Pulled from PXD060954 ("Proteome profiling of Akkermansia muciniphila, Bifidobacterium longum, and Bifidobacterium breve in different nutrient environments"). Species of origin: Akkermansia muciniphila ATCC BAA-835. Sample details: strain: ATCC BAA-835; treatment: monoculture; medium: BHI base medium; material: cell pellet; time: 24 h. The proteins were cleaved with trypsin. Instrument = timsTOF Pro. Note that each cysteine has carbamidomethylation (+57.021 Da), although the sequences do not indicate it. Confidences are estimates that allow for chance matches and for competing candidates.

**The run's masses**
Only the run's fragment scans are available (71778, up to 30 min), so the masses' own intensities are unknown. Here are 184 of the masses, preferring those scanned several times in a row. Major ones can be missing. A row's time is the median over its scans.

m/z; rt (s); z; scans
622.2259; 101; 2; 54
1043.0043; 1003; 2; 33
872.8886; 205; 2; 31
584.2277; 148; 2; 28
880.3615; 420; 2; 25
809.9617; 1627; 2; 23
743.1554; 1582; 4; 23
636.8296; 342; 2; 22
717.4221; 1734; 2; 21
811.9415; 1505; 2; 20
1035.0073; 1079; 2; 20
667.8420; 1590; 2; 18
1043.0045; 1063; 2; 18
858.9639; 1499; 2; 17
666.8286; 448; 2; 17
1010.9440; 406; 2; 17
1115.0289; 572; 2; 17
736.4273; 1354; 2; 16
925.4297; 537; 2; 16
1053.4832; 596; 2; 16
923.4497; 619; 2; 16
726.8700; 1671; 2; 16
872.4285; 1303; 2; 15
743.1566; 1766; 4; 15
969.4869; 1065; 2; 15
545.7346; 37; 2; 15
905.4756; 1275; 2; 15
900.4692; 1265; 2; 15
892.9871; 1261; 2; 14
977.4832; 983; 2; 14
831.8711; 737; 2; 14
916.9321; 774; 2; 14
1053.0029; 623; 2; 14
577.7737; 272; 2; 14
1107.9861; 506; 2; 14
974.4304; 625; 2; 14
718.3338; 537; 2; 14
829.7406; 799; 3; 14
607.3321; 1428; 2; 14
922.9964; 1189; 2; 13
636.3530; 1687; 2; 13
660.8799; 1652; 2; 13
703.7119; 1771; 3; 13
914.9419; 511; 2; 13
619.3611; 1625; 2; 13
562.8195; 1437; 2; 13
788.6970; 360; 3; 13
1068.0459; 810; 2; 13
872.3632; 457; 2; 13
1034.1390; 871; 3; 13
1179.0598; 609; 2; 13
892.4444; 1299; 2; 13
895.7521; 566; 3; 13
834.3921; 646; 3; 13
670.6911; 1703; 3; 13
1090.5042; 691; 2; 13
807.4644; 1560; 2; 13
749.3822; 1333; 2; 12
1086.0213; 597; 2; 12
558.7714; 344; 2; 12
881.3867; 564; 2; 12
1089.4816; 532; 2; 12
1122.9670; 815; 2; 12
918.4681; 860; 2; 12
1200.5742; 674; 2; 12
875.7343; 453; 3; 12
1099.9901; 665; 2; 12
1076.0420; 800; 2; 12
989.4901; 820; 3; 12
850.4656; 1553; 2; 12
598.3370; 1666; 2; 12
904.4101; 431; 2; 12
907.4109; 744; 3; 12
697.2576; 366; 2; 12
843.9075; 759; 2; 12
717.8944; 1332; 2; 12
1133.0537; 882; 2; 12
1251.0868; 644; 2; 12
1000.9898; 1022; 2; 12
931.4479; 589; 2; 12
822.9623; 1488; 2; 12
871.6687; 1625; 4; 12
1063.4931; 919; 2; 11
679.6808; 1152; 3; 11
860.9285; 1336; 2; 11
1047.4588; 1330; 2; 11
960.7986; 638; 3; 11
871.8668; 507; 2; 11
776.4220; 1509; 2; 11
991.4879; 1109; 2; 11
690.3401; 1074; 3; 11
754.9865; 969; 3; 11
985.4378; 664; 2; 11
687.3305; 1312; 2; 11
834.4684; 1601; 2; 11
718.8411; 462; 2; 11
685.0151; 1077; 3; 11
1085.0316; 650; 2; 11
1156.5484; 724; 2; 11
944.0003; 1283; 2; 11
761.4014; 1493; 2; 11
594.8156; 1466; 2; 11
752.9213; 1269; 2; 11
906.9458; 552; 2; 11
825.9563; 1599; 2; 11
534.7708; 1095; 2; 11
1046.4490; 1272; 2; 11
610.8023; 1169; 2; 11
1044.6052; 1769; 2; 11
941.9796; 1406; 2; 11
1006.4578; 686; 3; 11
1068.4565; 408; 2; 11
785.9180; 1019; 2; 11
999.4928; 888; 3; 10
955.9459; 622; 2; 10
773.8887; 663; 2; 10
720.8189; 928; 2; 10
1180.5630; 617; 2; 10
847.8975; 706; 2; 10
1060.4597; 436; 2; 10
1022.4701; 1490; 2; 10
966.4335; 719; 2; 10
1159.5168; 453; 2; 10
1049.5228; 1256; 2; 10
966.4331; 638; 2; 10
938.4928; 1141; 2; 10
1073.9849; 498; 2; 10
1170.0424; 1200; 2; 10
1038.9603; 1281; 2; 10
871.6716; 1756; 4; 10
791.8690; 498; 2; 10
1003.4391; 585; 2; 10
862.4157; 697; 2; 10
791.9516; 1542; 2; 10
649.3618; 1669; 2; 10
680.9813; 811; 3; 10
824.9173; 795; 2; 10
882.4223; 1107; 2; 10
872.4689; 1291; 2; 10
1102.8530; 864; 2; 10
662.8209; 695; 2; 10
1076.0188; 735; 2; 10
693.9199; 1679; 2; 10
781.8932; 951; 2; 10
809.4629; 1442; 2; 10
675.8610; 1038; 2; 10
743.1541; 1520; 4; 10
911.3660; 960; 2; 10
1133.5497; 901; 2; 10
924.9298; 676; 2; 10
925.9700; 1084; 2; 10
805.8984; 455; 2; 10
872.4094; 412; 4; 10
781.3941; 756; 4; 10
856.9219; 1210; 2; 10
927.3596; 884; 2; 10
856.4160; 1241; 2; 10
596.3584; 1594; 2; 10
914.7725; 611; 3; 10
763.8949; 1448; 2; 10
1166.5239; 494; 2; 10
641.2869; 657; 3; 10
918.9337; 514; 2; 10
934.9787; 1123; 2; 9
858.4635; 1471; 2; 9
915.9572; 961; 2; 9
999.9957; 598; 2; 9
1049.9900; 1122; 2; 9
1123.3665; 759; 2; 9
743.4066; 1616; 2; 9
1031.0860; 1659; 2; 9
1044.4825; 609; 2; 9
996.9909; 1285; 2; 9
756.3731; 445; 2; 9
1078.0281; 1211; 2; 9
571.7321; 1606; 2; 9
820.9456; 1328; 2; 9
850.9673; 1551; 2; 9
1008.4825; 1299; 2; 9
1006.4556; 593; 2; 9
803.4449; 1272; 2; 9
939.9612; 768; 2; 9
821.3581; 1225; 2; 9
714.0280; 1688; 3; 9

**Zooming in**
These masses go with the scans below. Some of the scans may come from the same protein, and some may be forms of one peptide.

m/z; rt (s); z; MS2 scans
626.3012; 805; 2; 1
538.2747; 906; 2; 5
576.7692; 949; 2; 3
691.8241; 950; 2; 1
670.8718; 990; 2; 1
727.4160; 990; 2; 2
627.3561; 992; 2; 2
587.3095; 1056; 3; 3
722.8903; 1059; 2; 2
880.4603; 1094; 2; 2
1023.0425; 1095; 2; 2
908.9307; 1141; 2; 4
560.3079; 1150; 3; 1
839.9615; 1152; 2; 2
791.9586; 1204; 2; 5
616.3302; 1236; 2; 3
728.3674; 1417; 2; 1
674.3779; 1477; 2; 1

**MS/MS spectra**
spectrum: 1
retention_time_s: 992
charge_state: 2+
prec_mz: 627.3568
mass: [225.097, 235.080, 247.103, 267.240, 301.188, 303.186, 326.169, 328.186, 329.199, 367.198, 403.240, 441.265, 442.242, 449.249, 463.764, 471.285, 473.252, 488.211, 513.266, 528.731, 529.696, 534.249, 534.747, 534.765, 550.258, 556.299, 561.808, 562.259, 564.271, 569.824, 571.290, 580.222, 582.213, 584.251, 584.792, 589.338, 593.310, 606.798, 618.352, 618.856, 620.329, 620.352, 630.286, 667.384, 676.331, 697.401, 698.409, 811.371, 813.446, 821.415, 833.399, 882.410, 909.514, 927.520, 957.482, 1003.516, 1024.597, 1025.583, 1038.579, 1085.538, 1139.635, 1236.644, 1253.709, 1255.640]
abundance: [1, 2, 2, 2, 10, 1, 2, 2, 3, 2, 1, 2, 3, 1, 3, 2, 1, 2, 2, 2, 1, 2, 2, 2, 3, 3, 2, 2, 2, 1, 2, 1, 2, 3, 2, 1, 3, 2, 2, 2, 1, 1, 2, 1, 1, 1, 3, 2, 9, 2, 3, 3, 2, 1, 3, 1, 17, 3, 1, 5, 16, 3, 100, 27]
Possible peptides:
  LDVLDKPATPGK (confidence 0.50)
  none of these (confidence 0.50)
Source protein: Formate--tetrahydrofolate ligase (fhs, B2UN63), if the peptide is right
Fragment matches: {"301.188": "y3", "698.409": "y7", "813.446": "y8", "463.764": "y9(2+)", "1025.583": "y10", "328.186": "b3", "441.265": "b4", "556.299": "b5", "909.514": "y9-17", "561.808": "y11-18(2+)", "618.352": "prec-18(2+)", "618.856": "prec-17(2+)", "1253.709": "prec"}

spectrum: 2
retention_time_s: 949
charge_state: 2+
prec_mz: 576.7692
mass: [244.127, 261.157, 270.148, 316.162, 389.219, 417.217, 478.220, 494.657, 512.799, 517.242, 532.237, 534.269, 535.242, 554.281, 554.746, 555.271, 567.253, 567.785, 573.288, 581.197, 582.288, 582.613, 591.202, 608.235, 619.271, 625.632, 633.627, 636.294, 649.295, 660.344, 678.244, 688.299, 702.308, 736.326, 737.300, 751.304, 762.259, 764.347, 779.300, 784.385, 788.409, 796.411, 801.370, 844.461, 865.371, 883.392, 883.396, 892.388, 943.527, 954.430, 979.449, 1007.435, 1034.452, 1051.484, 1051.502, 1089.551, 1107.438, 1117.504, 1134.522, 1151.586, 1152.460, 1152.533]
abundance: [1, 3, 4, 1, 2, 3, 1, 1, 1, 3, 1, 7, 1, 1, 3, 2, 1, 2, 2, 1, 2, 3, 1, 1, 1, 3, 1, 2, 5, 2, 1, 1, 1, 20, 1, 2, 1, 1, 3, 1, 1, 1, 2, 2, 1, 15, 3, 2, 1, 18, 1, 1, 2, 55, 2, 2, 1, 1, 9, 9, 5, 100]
Possible peptides:
  TPAFSDCINK (confidence 0.99)
Source protein: Formate--tetrahydrofolate ligase (fhs, B2UN63)
Fragment matches: {"261.157": "y2", "534.269": "y4", "649.295": "y5", "736.326": "y6", "883.396": "y7", "954.430": "y8", "1051.484": "y9", "270.148": "b3", "417.217": "b4", "619.271": "b6", "779.300": "b7", "892.388": "b8", "244.127": "y2-17", "517.242": "y4-17", "1034.452": "y9-17", "389.219": "a4", "751.304": "a7", "1152.533": "prec"}

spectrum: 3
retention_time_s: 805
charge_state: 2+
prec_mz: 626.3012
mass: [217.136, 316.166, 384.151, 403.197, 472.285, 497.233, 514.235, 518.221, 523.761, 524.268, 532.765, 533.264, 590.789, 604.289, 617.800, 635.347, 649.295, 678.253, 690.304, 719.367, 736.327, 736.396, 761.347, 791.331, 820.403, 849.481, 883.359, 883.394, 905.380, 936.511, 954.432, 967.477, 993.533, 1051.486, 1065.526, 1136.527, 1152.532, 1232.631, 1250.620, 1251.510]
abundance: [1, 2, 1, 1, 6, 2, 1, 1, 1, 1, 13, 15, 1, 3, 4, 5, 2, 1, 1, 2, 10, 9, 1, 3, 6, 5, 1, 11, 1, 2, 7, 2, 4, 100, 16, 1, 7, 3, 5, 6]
Relative to scan 2, this peptide measures about 99.06 Da heavier. The peaks in common include scan 2's y5, y6, y7, y8 and y9.
Possible peptides:
  VTPAFSDCINK (confidence 0.99)
Source protein: Formate--tetrahydrofolate ligase (fhs, B2UN63)
Fragment matches: {"649.295": "y5", "736.327": "y6", "883.394": "y7", "954.432": "y8", "1051.486": "y9", "1152.532": "y10", "316.166": "internal PAF", "403.197": "internal PAFS", "518.221": "internal PAFSD", "678.253": "internal PAFSDC"}
Likely also present: GAEGSITYPTVR, charge 2, m/z 625.82; its peaks: y4 472.285, y5 635.347, y6 736.396, y7 849.481, y8 936.511, y9 993.533

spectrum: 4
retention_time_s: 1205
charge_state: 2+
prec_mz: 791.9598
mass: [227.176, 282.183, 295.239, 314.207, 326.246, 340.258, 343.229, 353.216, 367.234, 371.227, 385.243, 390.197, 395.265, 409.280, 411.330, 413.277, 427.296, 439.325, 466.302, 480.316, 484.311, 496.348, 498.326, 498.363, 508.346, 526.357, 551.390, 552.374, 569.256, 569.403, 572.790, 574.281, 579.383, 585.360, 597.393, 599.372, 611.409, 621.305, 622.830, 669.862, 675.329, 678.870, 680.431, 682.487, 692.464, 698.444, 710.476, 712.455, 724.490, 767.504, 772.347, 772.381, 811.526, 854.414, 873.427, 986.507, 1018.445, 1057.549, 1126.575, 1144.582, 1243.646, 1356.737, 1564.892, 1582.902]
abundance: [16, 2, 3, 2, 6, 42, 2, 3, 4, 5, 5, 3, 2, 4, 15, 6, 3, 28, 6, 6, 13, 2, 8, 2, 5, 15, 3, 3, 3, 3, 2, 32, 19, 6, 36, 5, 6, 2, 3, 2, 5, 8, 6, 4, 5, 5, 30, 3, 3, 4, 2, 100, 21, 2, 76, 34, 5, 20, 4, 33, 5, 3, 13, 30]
Possible peptides:
  LILVSAITPTPSGEGK (confidence 0.90)
Source protein: Formate--tetrahydrofolate ligase (fhs, B2UN63)
Fragment matches: {"390.197": "y4", "574.281": "y6", "675.329": "y7", "772.381": "y8", "873.427": "y9", "986.507": "y10", "1057.549": "y11", "1144.582": "y12", "572.790": "y12(2+)", "1243.646": "y13", "1356.737": "y14", "678.870": "y14(2+)", "227.176": "b2", "340.258": "b3", "439.325": "b4", "526.357": "b5", "597.393": "b6", "710.476": "b7", "811.526": "b8", "1126.575": "y12-18", "669.862": "y14-18(2+)", "508.346": "b5-18", "579.383": "b6-18", "692.464": "b7-18", "411.330": "a4", "498.363": "a5", "569.403": "a6", "682.487": "a7", "1582.902": "prec", "371.227": "internal LVSA", "413.277": "internal ILVS", "569.256": "internal PTPSGE"}

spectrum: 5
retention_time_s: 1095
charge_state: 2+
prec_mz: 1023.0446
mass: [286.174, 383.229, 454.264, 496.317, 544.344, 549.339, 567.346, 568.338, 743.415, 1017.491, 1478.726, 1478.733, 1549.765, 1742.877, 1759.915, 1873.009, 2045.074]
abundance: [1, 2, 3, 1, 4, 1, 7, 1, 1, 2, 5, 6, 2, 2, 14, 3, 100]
Possible peptides:
  TALPLAPNIHPTCDLGQVK (confidence 0.90)
Source protein: Glycerol-3-phosphate dehydrogenase [NAD(P)+] (gpsA, B2UQ94)
Fragment matches: {"544.344": "y5", "1017.491": "y9", "1478.733": "y13", "1549.765": "y14", "1759.915": "y16", "1873.009": "y17", "286.174": "b3", "383.229": "b4", "496.317": "b5", "567.346": "b6", "1742.877": "y16-17", "549.339": "b6-18", "2045.074": "prec"}

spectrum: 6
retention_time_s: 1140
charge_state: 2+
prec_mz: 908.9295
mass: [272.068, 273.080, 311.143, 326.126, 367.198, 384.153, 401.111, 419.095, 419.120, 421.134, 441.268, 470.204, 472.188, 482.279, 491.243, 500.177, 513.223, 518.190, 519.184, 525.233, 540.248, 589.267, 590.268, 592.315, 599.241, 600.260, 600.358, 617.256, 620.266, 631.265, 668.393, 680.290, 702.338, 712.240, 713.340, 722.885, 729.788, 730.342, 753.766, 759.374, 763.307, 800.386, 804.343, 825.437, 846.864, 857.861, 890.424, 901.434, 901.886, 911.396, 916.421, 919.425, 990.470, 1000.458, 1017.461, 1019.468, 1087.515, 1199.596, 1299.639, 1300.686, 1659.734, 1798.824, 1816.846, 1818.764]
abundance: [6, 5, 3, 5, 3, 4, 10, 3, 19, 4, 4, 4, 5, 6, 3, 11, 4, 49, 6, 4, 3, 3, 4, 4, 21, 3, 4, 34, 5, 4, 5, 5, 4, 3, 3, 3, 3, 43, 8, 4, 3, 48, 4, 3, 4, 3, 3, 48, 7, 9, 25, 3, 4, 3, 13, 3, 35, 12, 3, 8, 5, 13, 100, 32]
Possible peptides:
  ECEVVLWTPEEAQAR (confidence 0.90)
Source protein: Glycerol-3-phosphate dehydrogenase [NAD(P)+] (gpsA, B2UQ94)
Fragment matches: {"800.386": "y7", "901.434": "y8", "1087.515": "y9", "419.120": "b3", "518.190": "b4", "617.256": "b5", "730.342": "b6", "916.421": "b7", "1017.461": "b8", "272.068": "b2-18", "401.111": "b3-18", "500.177": "b4-18", "599.241": "b5-18", "589.267": "a5", "1816.846": "prec", "441.268": "internal EVVL"}

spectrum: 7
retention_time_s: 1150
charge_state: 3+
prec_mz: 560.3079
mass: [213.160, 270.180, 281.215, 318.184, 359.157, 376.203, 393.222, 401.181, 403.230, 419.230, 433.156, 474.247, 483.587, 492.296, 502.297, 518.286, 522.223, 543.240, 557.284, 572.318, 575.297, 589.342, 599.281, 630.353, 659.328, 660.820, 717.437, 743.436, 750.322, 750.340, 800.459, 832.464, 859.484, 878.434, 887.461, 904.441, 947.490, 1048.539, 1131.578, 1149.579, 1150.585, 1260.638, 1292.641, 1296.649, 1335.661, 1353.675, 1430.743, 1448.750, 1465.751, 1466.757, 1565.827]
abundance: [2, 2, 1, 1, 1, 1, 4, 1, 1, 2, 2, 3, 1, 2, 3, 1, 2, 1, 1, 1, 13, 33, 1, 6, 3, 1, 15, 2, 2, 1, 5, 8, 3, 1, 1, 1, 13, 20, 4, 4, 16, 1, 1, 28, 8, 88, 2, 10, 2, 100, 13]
Possible peptides:
  IVIGFTTDDKPVFAR (confidence 0.99)
Source protein: Formate--tetrahydrofolate ligase (fhs, B2UN63)
Fragment matches: {"393.222": "y3", "492.296": "y4", "589.342": "y5", "717.437": "y6", "832.464": "y7", "947.490": "y8", "474.247": "y8(2+)", "1048.539": "y9", "1149.579": "y10", "575.297": "y10(2+)", "1296.649": "y11", "1353.675": "y12", "1466.757": "y13", "1565.827": "y14", "213.160": "b2", "572.318": "y5-17", "1131.578": "y10-18", "1335.661": "y12-18", "1448.750": "y13-18", "270.180": "internal VIG", "359.157": "internal DDK", "419.230": "internal IGFT", "433.156": "internal TTDD"}

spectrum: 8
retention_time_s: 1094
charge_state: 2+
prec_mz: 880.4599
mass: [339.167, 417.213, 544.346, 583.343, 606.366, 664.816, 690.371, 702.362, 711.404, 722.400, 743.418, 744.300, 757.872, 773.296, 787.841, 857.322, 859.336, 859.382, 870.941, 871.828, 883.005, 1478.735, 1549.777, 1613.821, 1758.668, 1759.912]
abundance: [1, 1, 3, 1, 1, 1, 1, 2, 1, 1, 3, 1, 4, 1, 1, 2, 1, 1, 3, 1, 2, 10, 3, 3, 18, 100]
Relative to scan 5, this peptide measures about 285.17 Da lighter. Recurring here: that scan's y5, y13 and y14.
Possible peptides:
  PLAPNIHPTCDLGQVK (confidence 0.90)
Source protein: Glycerol-3-phosphate dehydrogenase [NAD(P)+] (gpsA, B2UQ94)
Fragment matches: {"544.346": "y5", "1478.735": "y13", "1549.777": "y14", "606.366": "b6", "743.418": "b7", "757.872": "b14(2+)", "1613.821": "b15", "1759.912": "prec"}

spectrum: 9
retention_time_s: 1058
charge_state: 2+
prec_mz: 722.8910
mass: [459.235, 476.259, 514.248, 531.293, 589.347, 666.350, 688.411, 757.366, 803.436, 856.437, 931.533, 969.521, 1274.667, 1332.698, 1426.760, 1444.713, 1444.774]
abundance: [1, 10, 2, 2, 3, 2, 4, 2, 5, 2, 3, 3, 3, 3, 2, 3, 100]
Possible peptides:
  LGVDEKDVIPFGR (confidence 0.99)
Source protein: Formate--tetrahydrofolate ligase (fhs, B2UN63)
Fragment matches: {"476.259": "y4", "589.347": "y5", "688.411": "y6", "803.436": "y7", "931.533": "y8", "1274.667": "y11", "666.350": "y12(2+)", "514.248": "b5", "757.366": "b7", "856.437": "b8", "969.521": "b9", "459.235": "y4-17", "1444.774": "prec"}

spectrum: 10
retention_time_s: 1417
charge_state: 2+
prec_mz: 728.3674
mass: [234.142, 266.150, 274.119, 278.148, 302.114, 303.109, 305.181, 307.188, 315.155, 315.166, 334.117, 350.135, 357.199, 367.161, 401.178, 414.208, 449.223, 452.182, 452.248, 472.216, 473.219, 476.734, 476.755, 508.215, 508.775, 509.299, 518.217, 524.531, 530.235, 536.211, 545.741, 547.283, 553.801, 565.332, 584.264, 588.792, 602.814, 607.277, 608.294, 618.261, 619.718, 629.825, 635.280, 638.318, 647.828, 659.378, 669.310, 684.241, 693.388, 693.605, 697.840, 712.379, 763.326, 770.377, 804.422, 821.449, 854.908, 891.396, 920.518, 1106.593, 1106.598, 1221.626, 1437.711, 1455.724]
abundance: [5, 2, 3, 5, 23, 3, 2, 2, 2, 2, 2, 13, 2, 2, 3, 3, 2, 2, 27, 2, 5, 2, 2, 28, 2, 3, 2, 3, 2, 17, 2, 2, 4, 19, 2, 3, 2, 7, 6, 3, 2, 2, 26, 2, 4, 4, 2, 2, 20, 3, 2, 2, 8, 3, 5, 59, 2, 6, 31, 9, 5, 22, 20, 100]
Possible peptides:
  YADWVQQIFASK (confidence 0.99)
Source protein: Glycerol-3-phosphate dehydrogenase [NAD(P)+] (gpsA, B2UQ94)
Fragment matches: {"234.142": "y2", "305.181": "y3", "452.248": "y4", "565.332": "y5", "693.388": "y6", "821.449": "y7", "920.518": "y8", "1106.598": "y9", "553.801": "y9(2+)", "1221.626": "y10", "350.135": "b3", "536.211": "b4", "635.280": "b5", "891.396": "b7", "804.422": "y7-17", "638.318": "y11-17(2+)", "508.215": "a4", "1455.724": "prec", "274.119": "internal DW-28", "302.114": "internal DW", "401.178": "internal DWV", "472.216": "internal ADWV"}

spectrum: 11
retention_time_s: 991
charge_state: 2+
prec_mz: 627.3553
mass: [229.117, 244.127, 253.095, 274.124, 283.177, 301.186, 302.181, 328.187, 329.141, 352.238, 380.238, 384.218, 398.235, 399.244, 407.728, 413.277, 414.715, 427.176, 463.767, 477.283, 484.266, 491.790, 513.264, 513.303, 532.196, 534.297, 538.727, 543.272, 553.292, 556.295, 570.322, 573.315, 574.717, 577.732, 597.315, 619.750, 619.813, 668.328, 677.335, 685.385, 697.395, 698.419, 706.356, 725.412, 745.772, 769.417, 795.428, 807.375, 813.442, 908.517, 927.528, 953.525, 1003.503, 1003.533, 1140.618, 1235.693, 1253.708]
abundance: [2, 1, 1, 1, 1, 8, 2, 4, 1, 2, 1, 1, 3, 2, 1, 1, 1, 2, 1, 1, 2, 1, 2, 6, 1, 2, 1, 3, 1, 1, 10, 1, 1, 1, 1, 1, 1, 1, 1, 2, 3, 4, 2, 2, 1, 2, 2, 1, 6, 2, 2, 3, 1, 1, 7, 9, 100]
Possible peptides:
  LDVLDKPATPGK (confidence 0.99)
Source protein: Formate--tetrahydrofolate ligase (fhs, B2UN63)
Fragment matches: {"301.186": "y3", "570.322": "y6", "698.419": "y7", "813.442": "y8", "463.767": "y9(2+)", "513.303": "y10(2+)", "1140.618": "y11", "229.117": "b2", "328.187": "b3", "556.295": "b5", "953.525": "b9", "283.177": "y3-18", "384.218": "y4-18", "553.292": "y6-17", "795.428": "y8-18", "908.517": "y9-18", "1253.708": "prec", "398.235": "internal KPAT"}

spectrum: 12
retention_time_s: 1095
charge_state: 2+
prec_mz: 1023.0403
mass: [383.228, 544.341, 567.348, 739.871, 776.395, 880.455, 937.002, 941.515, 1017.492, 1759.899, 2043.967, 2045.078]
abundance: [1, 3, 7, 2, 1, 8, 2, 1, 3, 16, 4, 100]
Same precursor as scan 5 and at about the same time. Shared peaks include scan 5's b4, b6, y5, y9 and y16.
Possible peptides:
  TALPLAPNIHPTCDLGQVK (confidence 0.90)
Source protein: Glycerol-3-phosphate dehydrogenase [NAD(P)+] (gpsA, B2UQ94)
Fragment matches: {"544.341": "y5", "1017.492": "y9", "739.871": "y13(2+)", "1759.899": "y16", "880.455": "y16(2+)", "937.002": "y17(2+)", "383.228": "b4", "567.348": "b6", "2045.078": "prec"}

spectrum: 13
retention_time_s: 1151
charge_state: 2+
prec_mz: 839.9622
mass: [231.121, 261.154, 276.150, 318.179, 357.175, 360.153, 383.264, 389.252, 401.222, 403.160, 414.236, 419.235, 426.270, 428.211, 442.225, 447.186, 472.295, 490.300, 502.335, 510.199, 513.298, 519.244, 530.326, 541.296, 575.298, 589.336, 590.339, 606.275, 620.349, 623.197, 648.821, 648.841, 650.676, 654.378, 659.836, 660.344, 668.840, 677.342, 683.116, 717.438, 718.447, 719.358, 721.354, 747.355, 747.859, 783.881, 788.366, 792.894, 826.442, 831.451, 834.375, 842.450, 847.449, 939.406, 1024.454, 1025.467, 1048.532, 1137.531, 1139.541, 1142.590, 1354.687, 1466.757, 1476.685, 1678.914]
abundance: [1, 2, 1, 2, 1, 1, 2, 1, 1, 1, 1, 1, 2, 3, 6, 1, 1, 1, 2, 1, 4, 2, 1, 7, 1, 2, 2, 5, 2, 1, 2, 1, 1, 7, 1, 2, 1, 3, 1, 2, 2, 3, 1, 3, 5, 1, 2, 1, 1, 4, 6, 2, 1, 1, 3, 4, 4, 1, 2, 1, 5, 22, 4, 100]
Same neutral mass as scan 7, at another charge and at about the same time. Recurring here: that scan's y5, y6, y9, y10(2+) and y13.
Possible peptides:
  IVIGFTTDDKPVFAR (confidence 0.99)
Source protein: Formate--tetrahydrofolate ligase (fhs, B2UN63)
Fragment matches: {"589.336": "y5", "717.438": "y6", "1048.532": "y9", "575.298": "y10(2+)", "648.841": "y11(2+)", "677.342": "y12(2+)", "1466.757": "y13", "383.264": "b4", "530.326": "b5", "847.449": "b8", "668.840": "y12-17(2+)", "502.335": "a5", "831.451": "prec-17(2+)", "1678.914": "prec"}

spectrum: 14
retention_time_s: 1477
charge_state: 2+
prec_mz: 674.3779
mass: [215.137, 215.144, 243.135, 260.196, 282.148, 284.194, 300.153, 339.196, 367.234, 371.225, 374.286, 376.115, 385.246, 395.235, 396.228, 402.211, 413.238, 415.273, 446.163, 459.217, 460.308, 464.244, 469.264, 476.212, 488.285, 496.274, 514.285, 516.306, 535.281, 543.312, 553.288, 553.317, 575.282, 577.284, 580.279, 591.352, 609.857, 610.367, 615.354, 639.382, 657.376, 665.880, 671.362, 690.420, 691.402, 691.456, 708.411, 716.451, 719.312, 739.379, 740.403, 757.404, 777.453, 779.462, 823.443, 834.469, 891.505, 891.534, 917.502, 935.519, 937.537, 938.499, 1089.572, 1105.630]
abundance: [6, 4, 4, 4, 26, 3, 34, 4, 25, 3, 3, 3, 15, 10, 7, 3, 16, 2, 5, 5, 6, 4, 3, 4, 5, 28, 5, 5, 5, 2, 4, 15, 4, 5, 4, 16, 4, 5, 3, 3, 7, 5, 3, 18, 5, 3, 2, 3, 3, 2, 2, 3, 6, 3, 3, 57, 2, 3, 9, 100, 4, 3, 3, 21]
Possible peptides:
  ELGITGSVMSLLK (confidence 0.98)
Source protein: Formate--tetrahydrofolate ligase (fhs, B2UN63)
Fragment matches: {"260.196": "y2", "460.308": "y4", "591.352": "y5", "690.420": "y6", "777.453": "y7", "834.469": "y8", "935.519": "y9", "1105.630": "y11", "553.317": "y11(2+)", "609.857": "y12(2+)", "243.135": "b2", "300.153": "b3", "413.238": "b4", "514.285": "b5", "757.404": "b8", "917.502": "y9-18", "282.148": "b3-18", "496.274": "b5-18", "215.137": "a2", "385.246": "a4", "284.194": "internal LGI"}

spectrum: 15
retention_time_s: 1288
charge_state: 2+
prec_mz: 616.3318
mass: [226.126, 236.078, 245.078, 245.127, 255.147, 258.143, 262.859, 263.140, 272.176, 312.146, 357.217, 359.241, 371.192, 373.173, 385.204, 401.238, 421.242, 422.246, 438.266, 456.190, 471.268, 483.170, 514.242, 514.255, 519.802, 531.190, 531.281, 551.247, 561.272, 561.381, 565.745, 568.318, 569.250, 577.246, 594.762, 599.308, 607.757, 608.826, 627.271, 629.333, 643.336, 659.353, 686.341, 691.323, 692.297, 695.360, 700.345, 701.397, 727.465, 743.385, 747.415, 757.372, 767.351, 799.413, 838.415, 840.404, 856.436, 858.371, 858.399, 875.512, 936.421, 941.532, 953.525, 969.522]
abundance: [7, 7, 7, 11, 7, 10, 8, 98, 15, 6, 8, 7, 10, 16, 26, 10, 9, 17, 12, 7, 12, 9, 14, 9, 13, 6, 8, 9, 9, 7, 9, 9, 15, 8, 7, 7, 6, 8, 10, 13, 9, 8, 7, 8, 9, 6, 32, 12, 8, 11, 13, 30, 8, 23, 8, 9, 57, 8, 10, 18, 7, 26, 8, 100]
Against scan 9, this peptide measures about 213.12 Da lighter. The peaks in common include that scan's b5, b7, b8 and b9. Moved by the same mass: that scan's y4 to 263.140 (y2 here).
Possible peptides:
  LGVDEKDVIPF (confidence 0.99)
Source protein: Formate--tetrahydrofolate ligase (fhs, B2UN63)
Fragment matches: {"263.140": "y2", "531.281": "y9(2+)", "385.204": "b4", "514.255": "b5", "757.372": "b7", "856.436": "b8", "969.522": "b9", "245.127": "y2-18", "701.397": "y6-17", "838.415": "b8-18", "941.532": "a9", "373.173": "internal DEK"}

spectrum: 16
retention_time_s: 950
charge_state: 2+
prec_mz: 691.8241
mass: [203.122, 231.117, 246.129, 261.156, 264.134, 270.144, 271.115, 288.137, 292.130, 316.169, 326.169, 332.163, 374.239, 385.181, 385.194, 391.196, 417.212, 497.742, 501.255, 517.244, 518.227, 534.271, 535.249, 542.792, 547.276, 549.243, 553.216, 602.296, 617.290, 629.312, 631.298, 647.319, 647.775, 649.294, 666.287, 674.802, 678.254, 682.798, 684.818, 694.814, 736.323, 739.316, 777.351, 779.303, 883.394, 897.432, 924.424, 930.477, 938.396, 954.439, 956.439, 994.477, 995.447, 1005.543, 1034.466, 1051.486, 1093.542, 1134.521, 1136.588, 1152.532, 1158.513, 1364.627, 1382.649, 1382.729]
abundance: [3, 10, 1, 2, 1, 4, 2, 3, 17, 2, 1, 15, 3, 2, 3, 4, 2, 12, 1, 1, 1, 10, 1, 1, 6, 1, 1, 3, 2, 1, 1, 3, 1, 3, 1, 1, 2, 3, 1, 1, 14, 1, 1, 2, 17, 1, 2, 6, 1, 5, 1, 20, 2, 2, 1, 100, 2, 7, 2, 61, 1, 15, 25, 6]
Relative to scan 3, this peptide measures about 131.05 Da heavier. The peaks in common include that scan's y5, y6, y7, y8, y9 and y10.
Possible peptides:
  MVTPAFSDCINK (confidence 0.99)
Source protein: Formate--tetrahydrofolate ligase (fhs, B2UN63)
Fragment matches: {"261.156": "y2", "374.239": "y3", "534.271": "y4", "649.294": "y5", "736.323": "y6", "883.394": "y7", "954.439": "y8", "1051.486": "y9", "1152.532": "y10", "231.117": "b2", "332.163": "b3", "647.319": "b6", "517.244": "y4-17", "1034.466": "y9-17", "1134.521": "y10-18", "617.290": "y11-18(2+)", "629.312": "b6-18", "203.122": "a2", "1382.649": "prec", "270.144": "internal TPA", "417.212": "internal TPAF", "678.254": "internal PAFSDC"}

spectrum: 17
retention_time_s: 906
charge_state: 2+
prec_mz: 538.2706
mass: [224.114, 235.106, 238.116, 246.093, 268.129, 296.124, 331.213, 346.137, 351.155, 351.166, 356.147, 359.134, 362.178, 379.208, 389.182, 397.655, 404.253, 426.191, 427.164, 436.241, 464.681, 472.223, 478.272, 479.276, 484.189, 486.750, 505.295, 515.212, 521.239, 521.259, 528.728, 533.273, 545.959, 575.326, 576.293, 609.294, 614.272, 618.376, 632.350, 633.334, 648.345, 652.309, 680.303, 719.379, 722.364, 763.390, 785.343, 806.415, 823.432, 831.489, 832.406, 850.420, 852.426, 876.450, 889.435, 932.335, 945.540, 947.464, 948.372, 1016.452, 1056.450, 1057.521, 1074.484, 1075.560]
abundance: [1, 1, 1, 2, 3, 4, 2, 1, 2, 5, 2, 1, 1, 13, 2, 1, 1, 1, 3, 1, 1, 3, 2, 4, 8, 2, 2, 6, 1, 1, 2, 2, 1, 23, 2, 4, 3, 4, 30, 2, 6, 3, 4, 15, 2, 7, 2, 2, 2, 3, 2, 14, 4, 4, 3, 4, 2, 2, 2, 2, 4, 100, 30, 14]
Possible peptides:
  QPSMGPVFGR (confidence 0.99)
Source protein: Formate--tetrahydrofolate ligase (fhs, B2UN63)
Fragment matches: {"379.208": "y3", "478.272": "y4", "575.326": "y5", "632.350": "y6", "763.390": "y7", "850.420": "y8", "947.464": "y9", "362.178": "y3-17", "832.406": "y8-18", "296.124": "b3-17", "427.164": "b4-17", "484.189": "b5-17", "680.303": "b7-17"}

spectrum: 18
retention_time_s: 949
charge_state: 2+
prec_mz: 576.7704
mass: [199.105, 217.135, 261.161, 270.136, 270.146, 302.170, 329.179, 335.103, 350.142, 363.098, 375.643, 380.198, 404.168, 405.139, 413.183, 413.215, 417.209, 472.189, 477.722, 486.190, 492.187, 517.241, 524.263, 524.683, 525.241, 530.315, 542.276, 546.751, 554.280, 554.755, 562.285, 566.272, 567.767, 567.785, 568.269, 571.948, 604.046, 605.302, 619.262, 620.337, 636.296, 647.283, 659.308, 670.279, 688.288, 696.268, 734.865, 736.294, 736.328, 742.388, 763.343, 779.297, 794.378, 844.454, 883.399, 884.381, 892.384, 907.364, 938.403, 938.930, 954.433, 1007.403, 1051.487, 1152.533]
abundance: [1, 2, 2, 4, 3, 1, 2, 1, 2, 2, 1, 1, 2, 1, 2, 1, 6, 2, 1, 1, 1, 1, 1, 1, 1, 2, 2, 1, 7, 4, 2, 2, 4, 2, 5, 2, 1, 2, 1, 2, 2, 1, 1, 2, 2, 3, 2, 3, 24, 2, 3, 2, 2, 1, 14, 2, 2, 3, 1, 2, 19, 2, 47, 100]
Same precursor as scan 2 and at about the same time. The peaks in common include scan 2's b4, b6, b7, b8, y6, y7, y8 and y9.
Possible peptides:
  TPAFSDCINK (confidence 0.99)
Source protein: Formate--tetrahydrofolate ligase (fhs, B2UN63)
Fragment matches: {"736.328": "y6", "883.399": "y7", "954.433": "y8", "477.722": "y8(2+)", "1051.487": "y9", "199.105": "b2", "270.146": "b3", "417.209": "b4", "619.262": "b6", "779.297": "b7", "892.384": "b8", "517.241": "y4-17", "567.767": "prec-18(2+)", "568.269": "prec-17(2+)", "1152.533": "prec", "363.098": "internal SDC"}

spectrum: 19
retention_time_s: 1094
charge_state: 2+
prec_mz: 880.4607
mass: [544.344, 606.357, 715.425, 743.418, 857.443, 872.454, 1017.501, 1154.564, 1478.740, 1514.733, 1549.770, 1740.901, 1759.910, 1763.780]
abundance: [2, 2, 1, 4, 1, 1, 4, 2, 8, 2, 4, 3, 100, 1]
The same precursor as scan 8 and at about the same time. Recurring here: that scan's b6, b7, y5, y13 and y14.
Possible peptides:
  PLAPNIHPTCDLGQVK (confidence 0.90)
Source protein: Glycerol-3-phosphate dehydrogenase [NAD(P)+] (gpsA, B2UQ94)
Fragment matches: {"544.344": "y5", "1017.501": "y9", "1154.564": "y10", "1478.740": "y13", "1549.770": "y14", "606.357": "b6", "743.418": "b7", "1514.733": "b14", "715.425": "a7", "1759.910": "prec"}

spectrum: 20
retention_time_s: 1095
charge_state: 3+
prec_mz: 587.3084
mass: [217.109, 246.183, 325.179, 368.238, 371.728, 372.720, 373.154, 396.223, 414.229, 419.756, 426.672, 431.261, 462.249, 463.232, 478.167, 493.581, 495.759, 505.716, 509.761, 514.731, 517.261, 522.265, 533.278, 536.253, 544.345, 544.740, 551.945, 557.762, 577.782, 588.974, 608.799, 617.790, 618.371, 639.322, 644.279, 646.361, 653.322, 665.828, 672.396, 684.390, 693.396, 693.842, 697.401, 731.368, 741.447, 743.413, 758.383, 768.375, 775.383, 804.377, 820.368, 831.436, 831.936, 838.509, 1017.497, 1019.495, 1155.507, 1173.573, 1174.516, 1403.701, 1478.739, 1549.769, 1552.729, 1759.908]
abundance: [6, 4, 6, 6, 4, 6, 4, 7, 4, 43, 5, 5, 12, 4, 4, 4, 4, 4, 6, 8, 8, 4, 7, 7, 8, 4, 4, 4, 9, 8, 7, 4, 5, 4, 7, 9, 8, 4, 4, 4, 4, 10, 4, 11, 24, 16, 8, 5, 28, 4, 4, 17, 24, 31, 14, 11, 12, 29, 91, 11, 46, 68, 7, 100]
Same neutral mass as scan 8, at another charge and at about the same time. Recurring here: scan 8's b7, y5, y13 and y14.
Possible peptides:
  PLAPNIHPTCDLGQVK (confidence 0.99)
Source protein: Glycerol-3-phosphate dehydrogenase [NAD(P)+] (gpsA, B2UQ94)
Fragment matches: {"246.183": "y2", "431.261": "y4", "544.345": "y5", "1017.497": "y9", "577.782": "y10(2+)", "1478.739": "y13", "493.581": "y13(3+)", "1549.769": "y14", "775.383": "y14(2+)", "517.261": "y14(3+)", "831.936": "y15(2+)", "743.413": "b7", "608.799": "b11(2+)", "693.842": "b13(2+)", "414.229": "y4-17", "731.368": "y13-17(2+)", "1759.908": "prec", "396.223": "internal LAPN"}

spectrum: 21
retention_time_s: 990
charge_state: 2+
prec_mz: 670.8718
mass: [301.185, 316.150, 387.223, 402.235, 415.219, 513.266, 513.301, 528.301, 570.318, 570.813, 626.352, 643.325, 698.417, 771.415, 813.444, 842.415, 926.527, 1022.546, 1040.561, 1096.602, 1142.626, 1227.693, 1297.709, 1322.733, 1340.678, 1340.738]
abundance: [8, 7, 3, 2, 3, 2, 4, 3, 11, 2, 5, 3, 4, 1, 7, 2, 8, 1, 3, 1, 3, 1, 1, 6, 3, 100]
Compared with scan 11, the neutral mass is about 87.03 Da heavier. The peaks in common include scan 11's y3, y6, y7, y8 and y10(2+). Moved by the same mass: scan 11's b2 to 316.150 (b3 here), b3 to 415.219 (b4 here), b5 to 643.325 (b6 here), b9 to 1040.561 (b10 here).
Possible peptides:
  SLDVLDKPATPGK (confidence 0.99)
Source protein: Formate--tetrahydrofolate ligase (fhs, B2UN63)
Fragment matches: {"301.185": "y3", "402.235": "y4", "570.318": "y6", "698.417": "y7", "813.444": "y8", "926.527": "y9", "513.301": "y10(2+)", "570.813": "y11(2+)", "316.150": "b3", "415.219": "b4", "528.301": "b5", "643.325": "b6", "771.415": "b7", "1040.561": "b10", "1022.546": "b10-18", "387.223": "a4", "1340.738": "prec"}

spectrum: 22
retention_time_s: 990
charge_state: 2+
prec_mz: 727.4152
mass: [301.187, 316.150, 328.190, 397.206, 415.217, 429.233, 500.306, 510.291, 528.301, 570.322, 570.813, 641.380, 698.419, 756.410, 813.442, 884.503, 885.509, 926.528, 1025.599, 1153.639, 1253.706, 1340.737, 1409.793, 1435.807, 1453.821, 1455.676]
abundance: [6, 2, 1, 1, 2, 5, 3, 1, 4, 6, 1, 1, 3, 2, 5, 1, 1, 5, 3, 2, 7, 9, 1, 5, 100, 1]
Compared with scan 21, this peptide measures about 113.09 Da heavier. Recurring here: that scan's y3, y6, y7, y8, y9 and y11(2+). Shifted by that mass: scan 21's b3 to 429.233 (b4 here), b4 to 528.301 (b5 here), b5 to 641.380 (b6 here), b6 to 756.410 (b7 here), b7 to 884.503 (b8 here).
Possible peptides:
  ISLDVLDKPATPGK (confidence 0.99)
Source protein: Formate--tetrahydrofolate ligase (fhs, B2UN63)
Fragment matches: {"301.187": "y3", "570.322": "y6", "698.419": "y7", "813.442": "y8", "926.528": "y9", "1025.599": "y10", "570.813": "y11(2+)", "1253.706": "y12", "1340.737": "y13", "429.233": "b4", "528.301": "b5", "641.380": "b6", "756.410": "b7", "884.503": "b8", "1153.639": "b11", "510.291": "b5-18", "500.306": "a5", "1453.821": "prec", "316.150": "internal SLD", "415.217": "internal SLDV", "885.509": "b8 iso1"}

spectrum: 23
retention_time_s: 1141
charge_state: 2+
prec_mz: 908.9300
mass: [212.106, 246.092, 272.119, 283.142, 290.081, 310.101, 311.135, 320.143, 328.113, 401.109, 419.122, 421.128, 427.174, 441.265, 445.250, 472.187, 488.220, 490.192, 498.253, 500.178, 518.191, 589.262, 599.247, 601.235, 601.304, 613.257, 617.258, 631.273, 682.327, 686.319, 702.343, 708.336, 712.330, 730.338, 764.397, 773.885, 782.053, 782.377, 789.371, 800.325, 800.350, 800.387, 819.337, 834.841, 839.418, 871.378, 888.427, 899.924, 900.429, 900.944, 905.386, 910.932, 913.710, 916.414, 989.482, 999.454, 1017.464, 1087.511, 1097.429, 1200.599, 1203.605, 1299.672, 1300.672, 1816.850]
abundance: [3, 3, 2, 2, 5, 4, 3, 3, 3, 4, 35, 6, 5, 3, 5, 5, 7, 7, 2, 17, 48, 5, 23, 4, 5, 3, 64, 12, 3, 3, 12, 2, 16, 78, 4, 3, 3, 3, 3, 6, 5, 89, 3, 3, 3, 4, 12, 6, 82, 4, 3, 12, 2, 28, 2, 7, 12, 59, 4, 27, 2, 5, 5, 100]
Same precursor as scan 6 and at about the same time. Recurring here: that scan's b3, b4, b5, b6, b7, b8, y7 and y9.
Possible peptides:
  ECEVVLWTPEEAQAR (confidence 0.99)
Source protein: Glycerol-3-phosphate dehydrogenase [NAD(P)+] (gpsA, B2UQ94)
Fragment matches: {"445.250": "y4", "800.387": "y7", "1087.511": "y9", "1200.599": "y10", "1299.672": "y11", "764.397": "y13(2+)", "290.081": "b2", "419.122": "b3", "518.191": "b4", "617.258": "b5", "730.338": "b6", "916.414": "b7", "1017.464": "b8", "686.319": "y6-17", "782.377": "y7-18", "401.109": "b3-18", "500.178": "b4-18", "599.247": "b5-18", "712.330": "b6-18", "999.454": "b8-18", "490.192": "a4", "589.262": "a5", "702.343": "a6", "888.427": "a7", "899.924": "prec-18(2+)", "900.429": "prec-17(2+)", "1816.850": "prec", "1300.672": "y11 iso1"}

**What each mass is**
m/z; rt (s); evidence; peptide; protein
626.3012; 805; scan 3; VTPAFSDCINK; fhs
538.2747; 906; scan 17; QPSMGPVFGR; fhs
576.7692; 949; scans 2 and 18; TPAFSDCINK; fhs
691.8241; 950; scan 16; MVTPAFSDCINK; fhs
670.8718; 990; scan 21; SLDVLDKPATPGK; fhs
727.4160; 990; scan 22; ISLDVLDKPATPGK; fhs
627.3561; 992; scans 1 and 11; LDVLDKPATPGK; fhs
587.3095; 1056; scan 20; PLAPNIHPTCDLGQVK; gpsA
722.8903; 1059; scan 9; LGVDEKDVIPFGR; fhs
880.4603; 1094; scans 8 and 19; PLAPNIHPTCDLGQVK; gpsA
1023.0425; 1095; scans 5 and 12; TALPLAPNIHPTCDLGQVK; gpsA
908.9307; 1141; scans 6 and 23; ECEVVLWTPEEAQAR; gpsA
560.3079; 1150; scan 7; IVIGFTTDDKPVFAR; fhs
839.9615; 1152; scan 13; IVIGFTTDDKPVFAR; fhs
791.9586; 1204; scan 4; LILVSAITPTPSGEGK; fhs
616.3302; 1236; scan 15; LGVDEKDVIPF; fhs
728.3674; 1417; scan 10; YADWVQQIFASK; gpsA
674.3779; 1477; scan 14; ELGITGSVMSLLK; fhs

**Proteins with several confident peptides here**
- Scans 2, 3, 4, 7, 9, 11, 13, 14, 15, 16, 17, 18, 21 and 22: 12 peptides of Formate--tetrahydrofolate ligase (fhs, B2UN63). These scans cover residues 18-42, 47-76, 100-109 and 224-251 of its 557 residues. Scan 1 may belong here too.
- Scans 5, 6, 8, 10, 12, 19, 20 and 23: 4 peptides of Glycerol-3-phosphate dehydrogenase [NAD(P)+] (gpsA, B2UQ94). These scans cover residues 28-42, 56-74 and 163-174 of its 336 residues.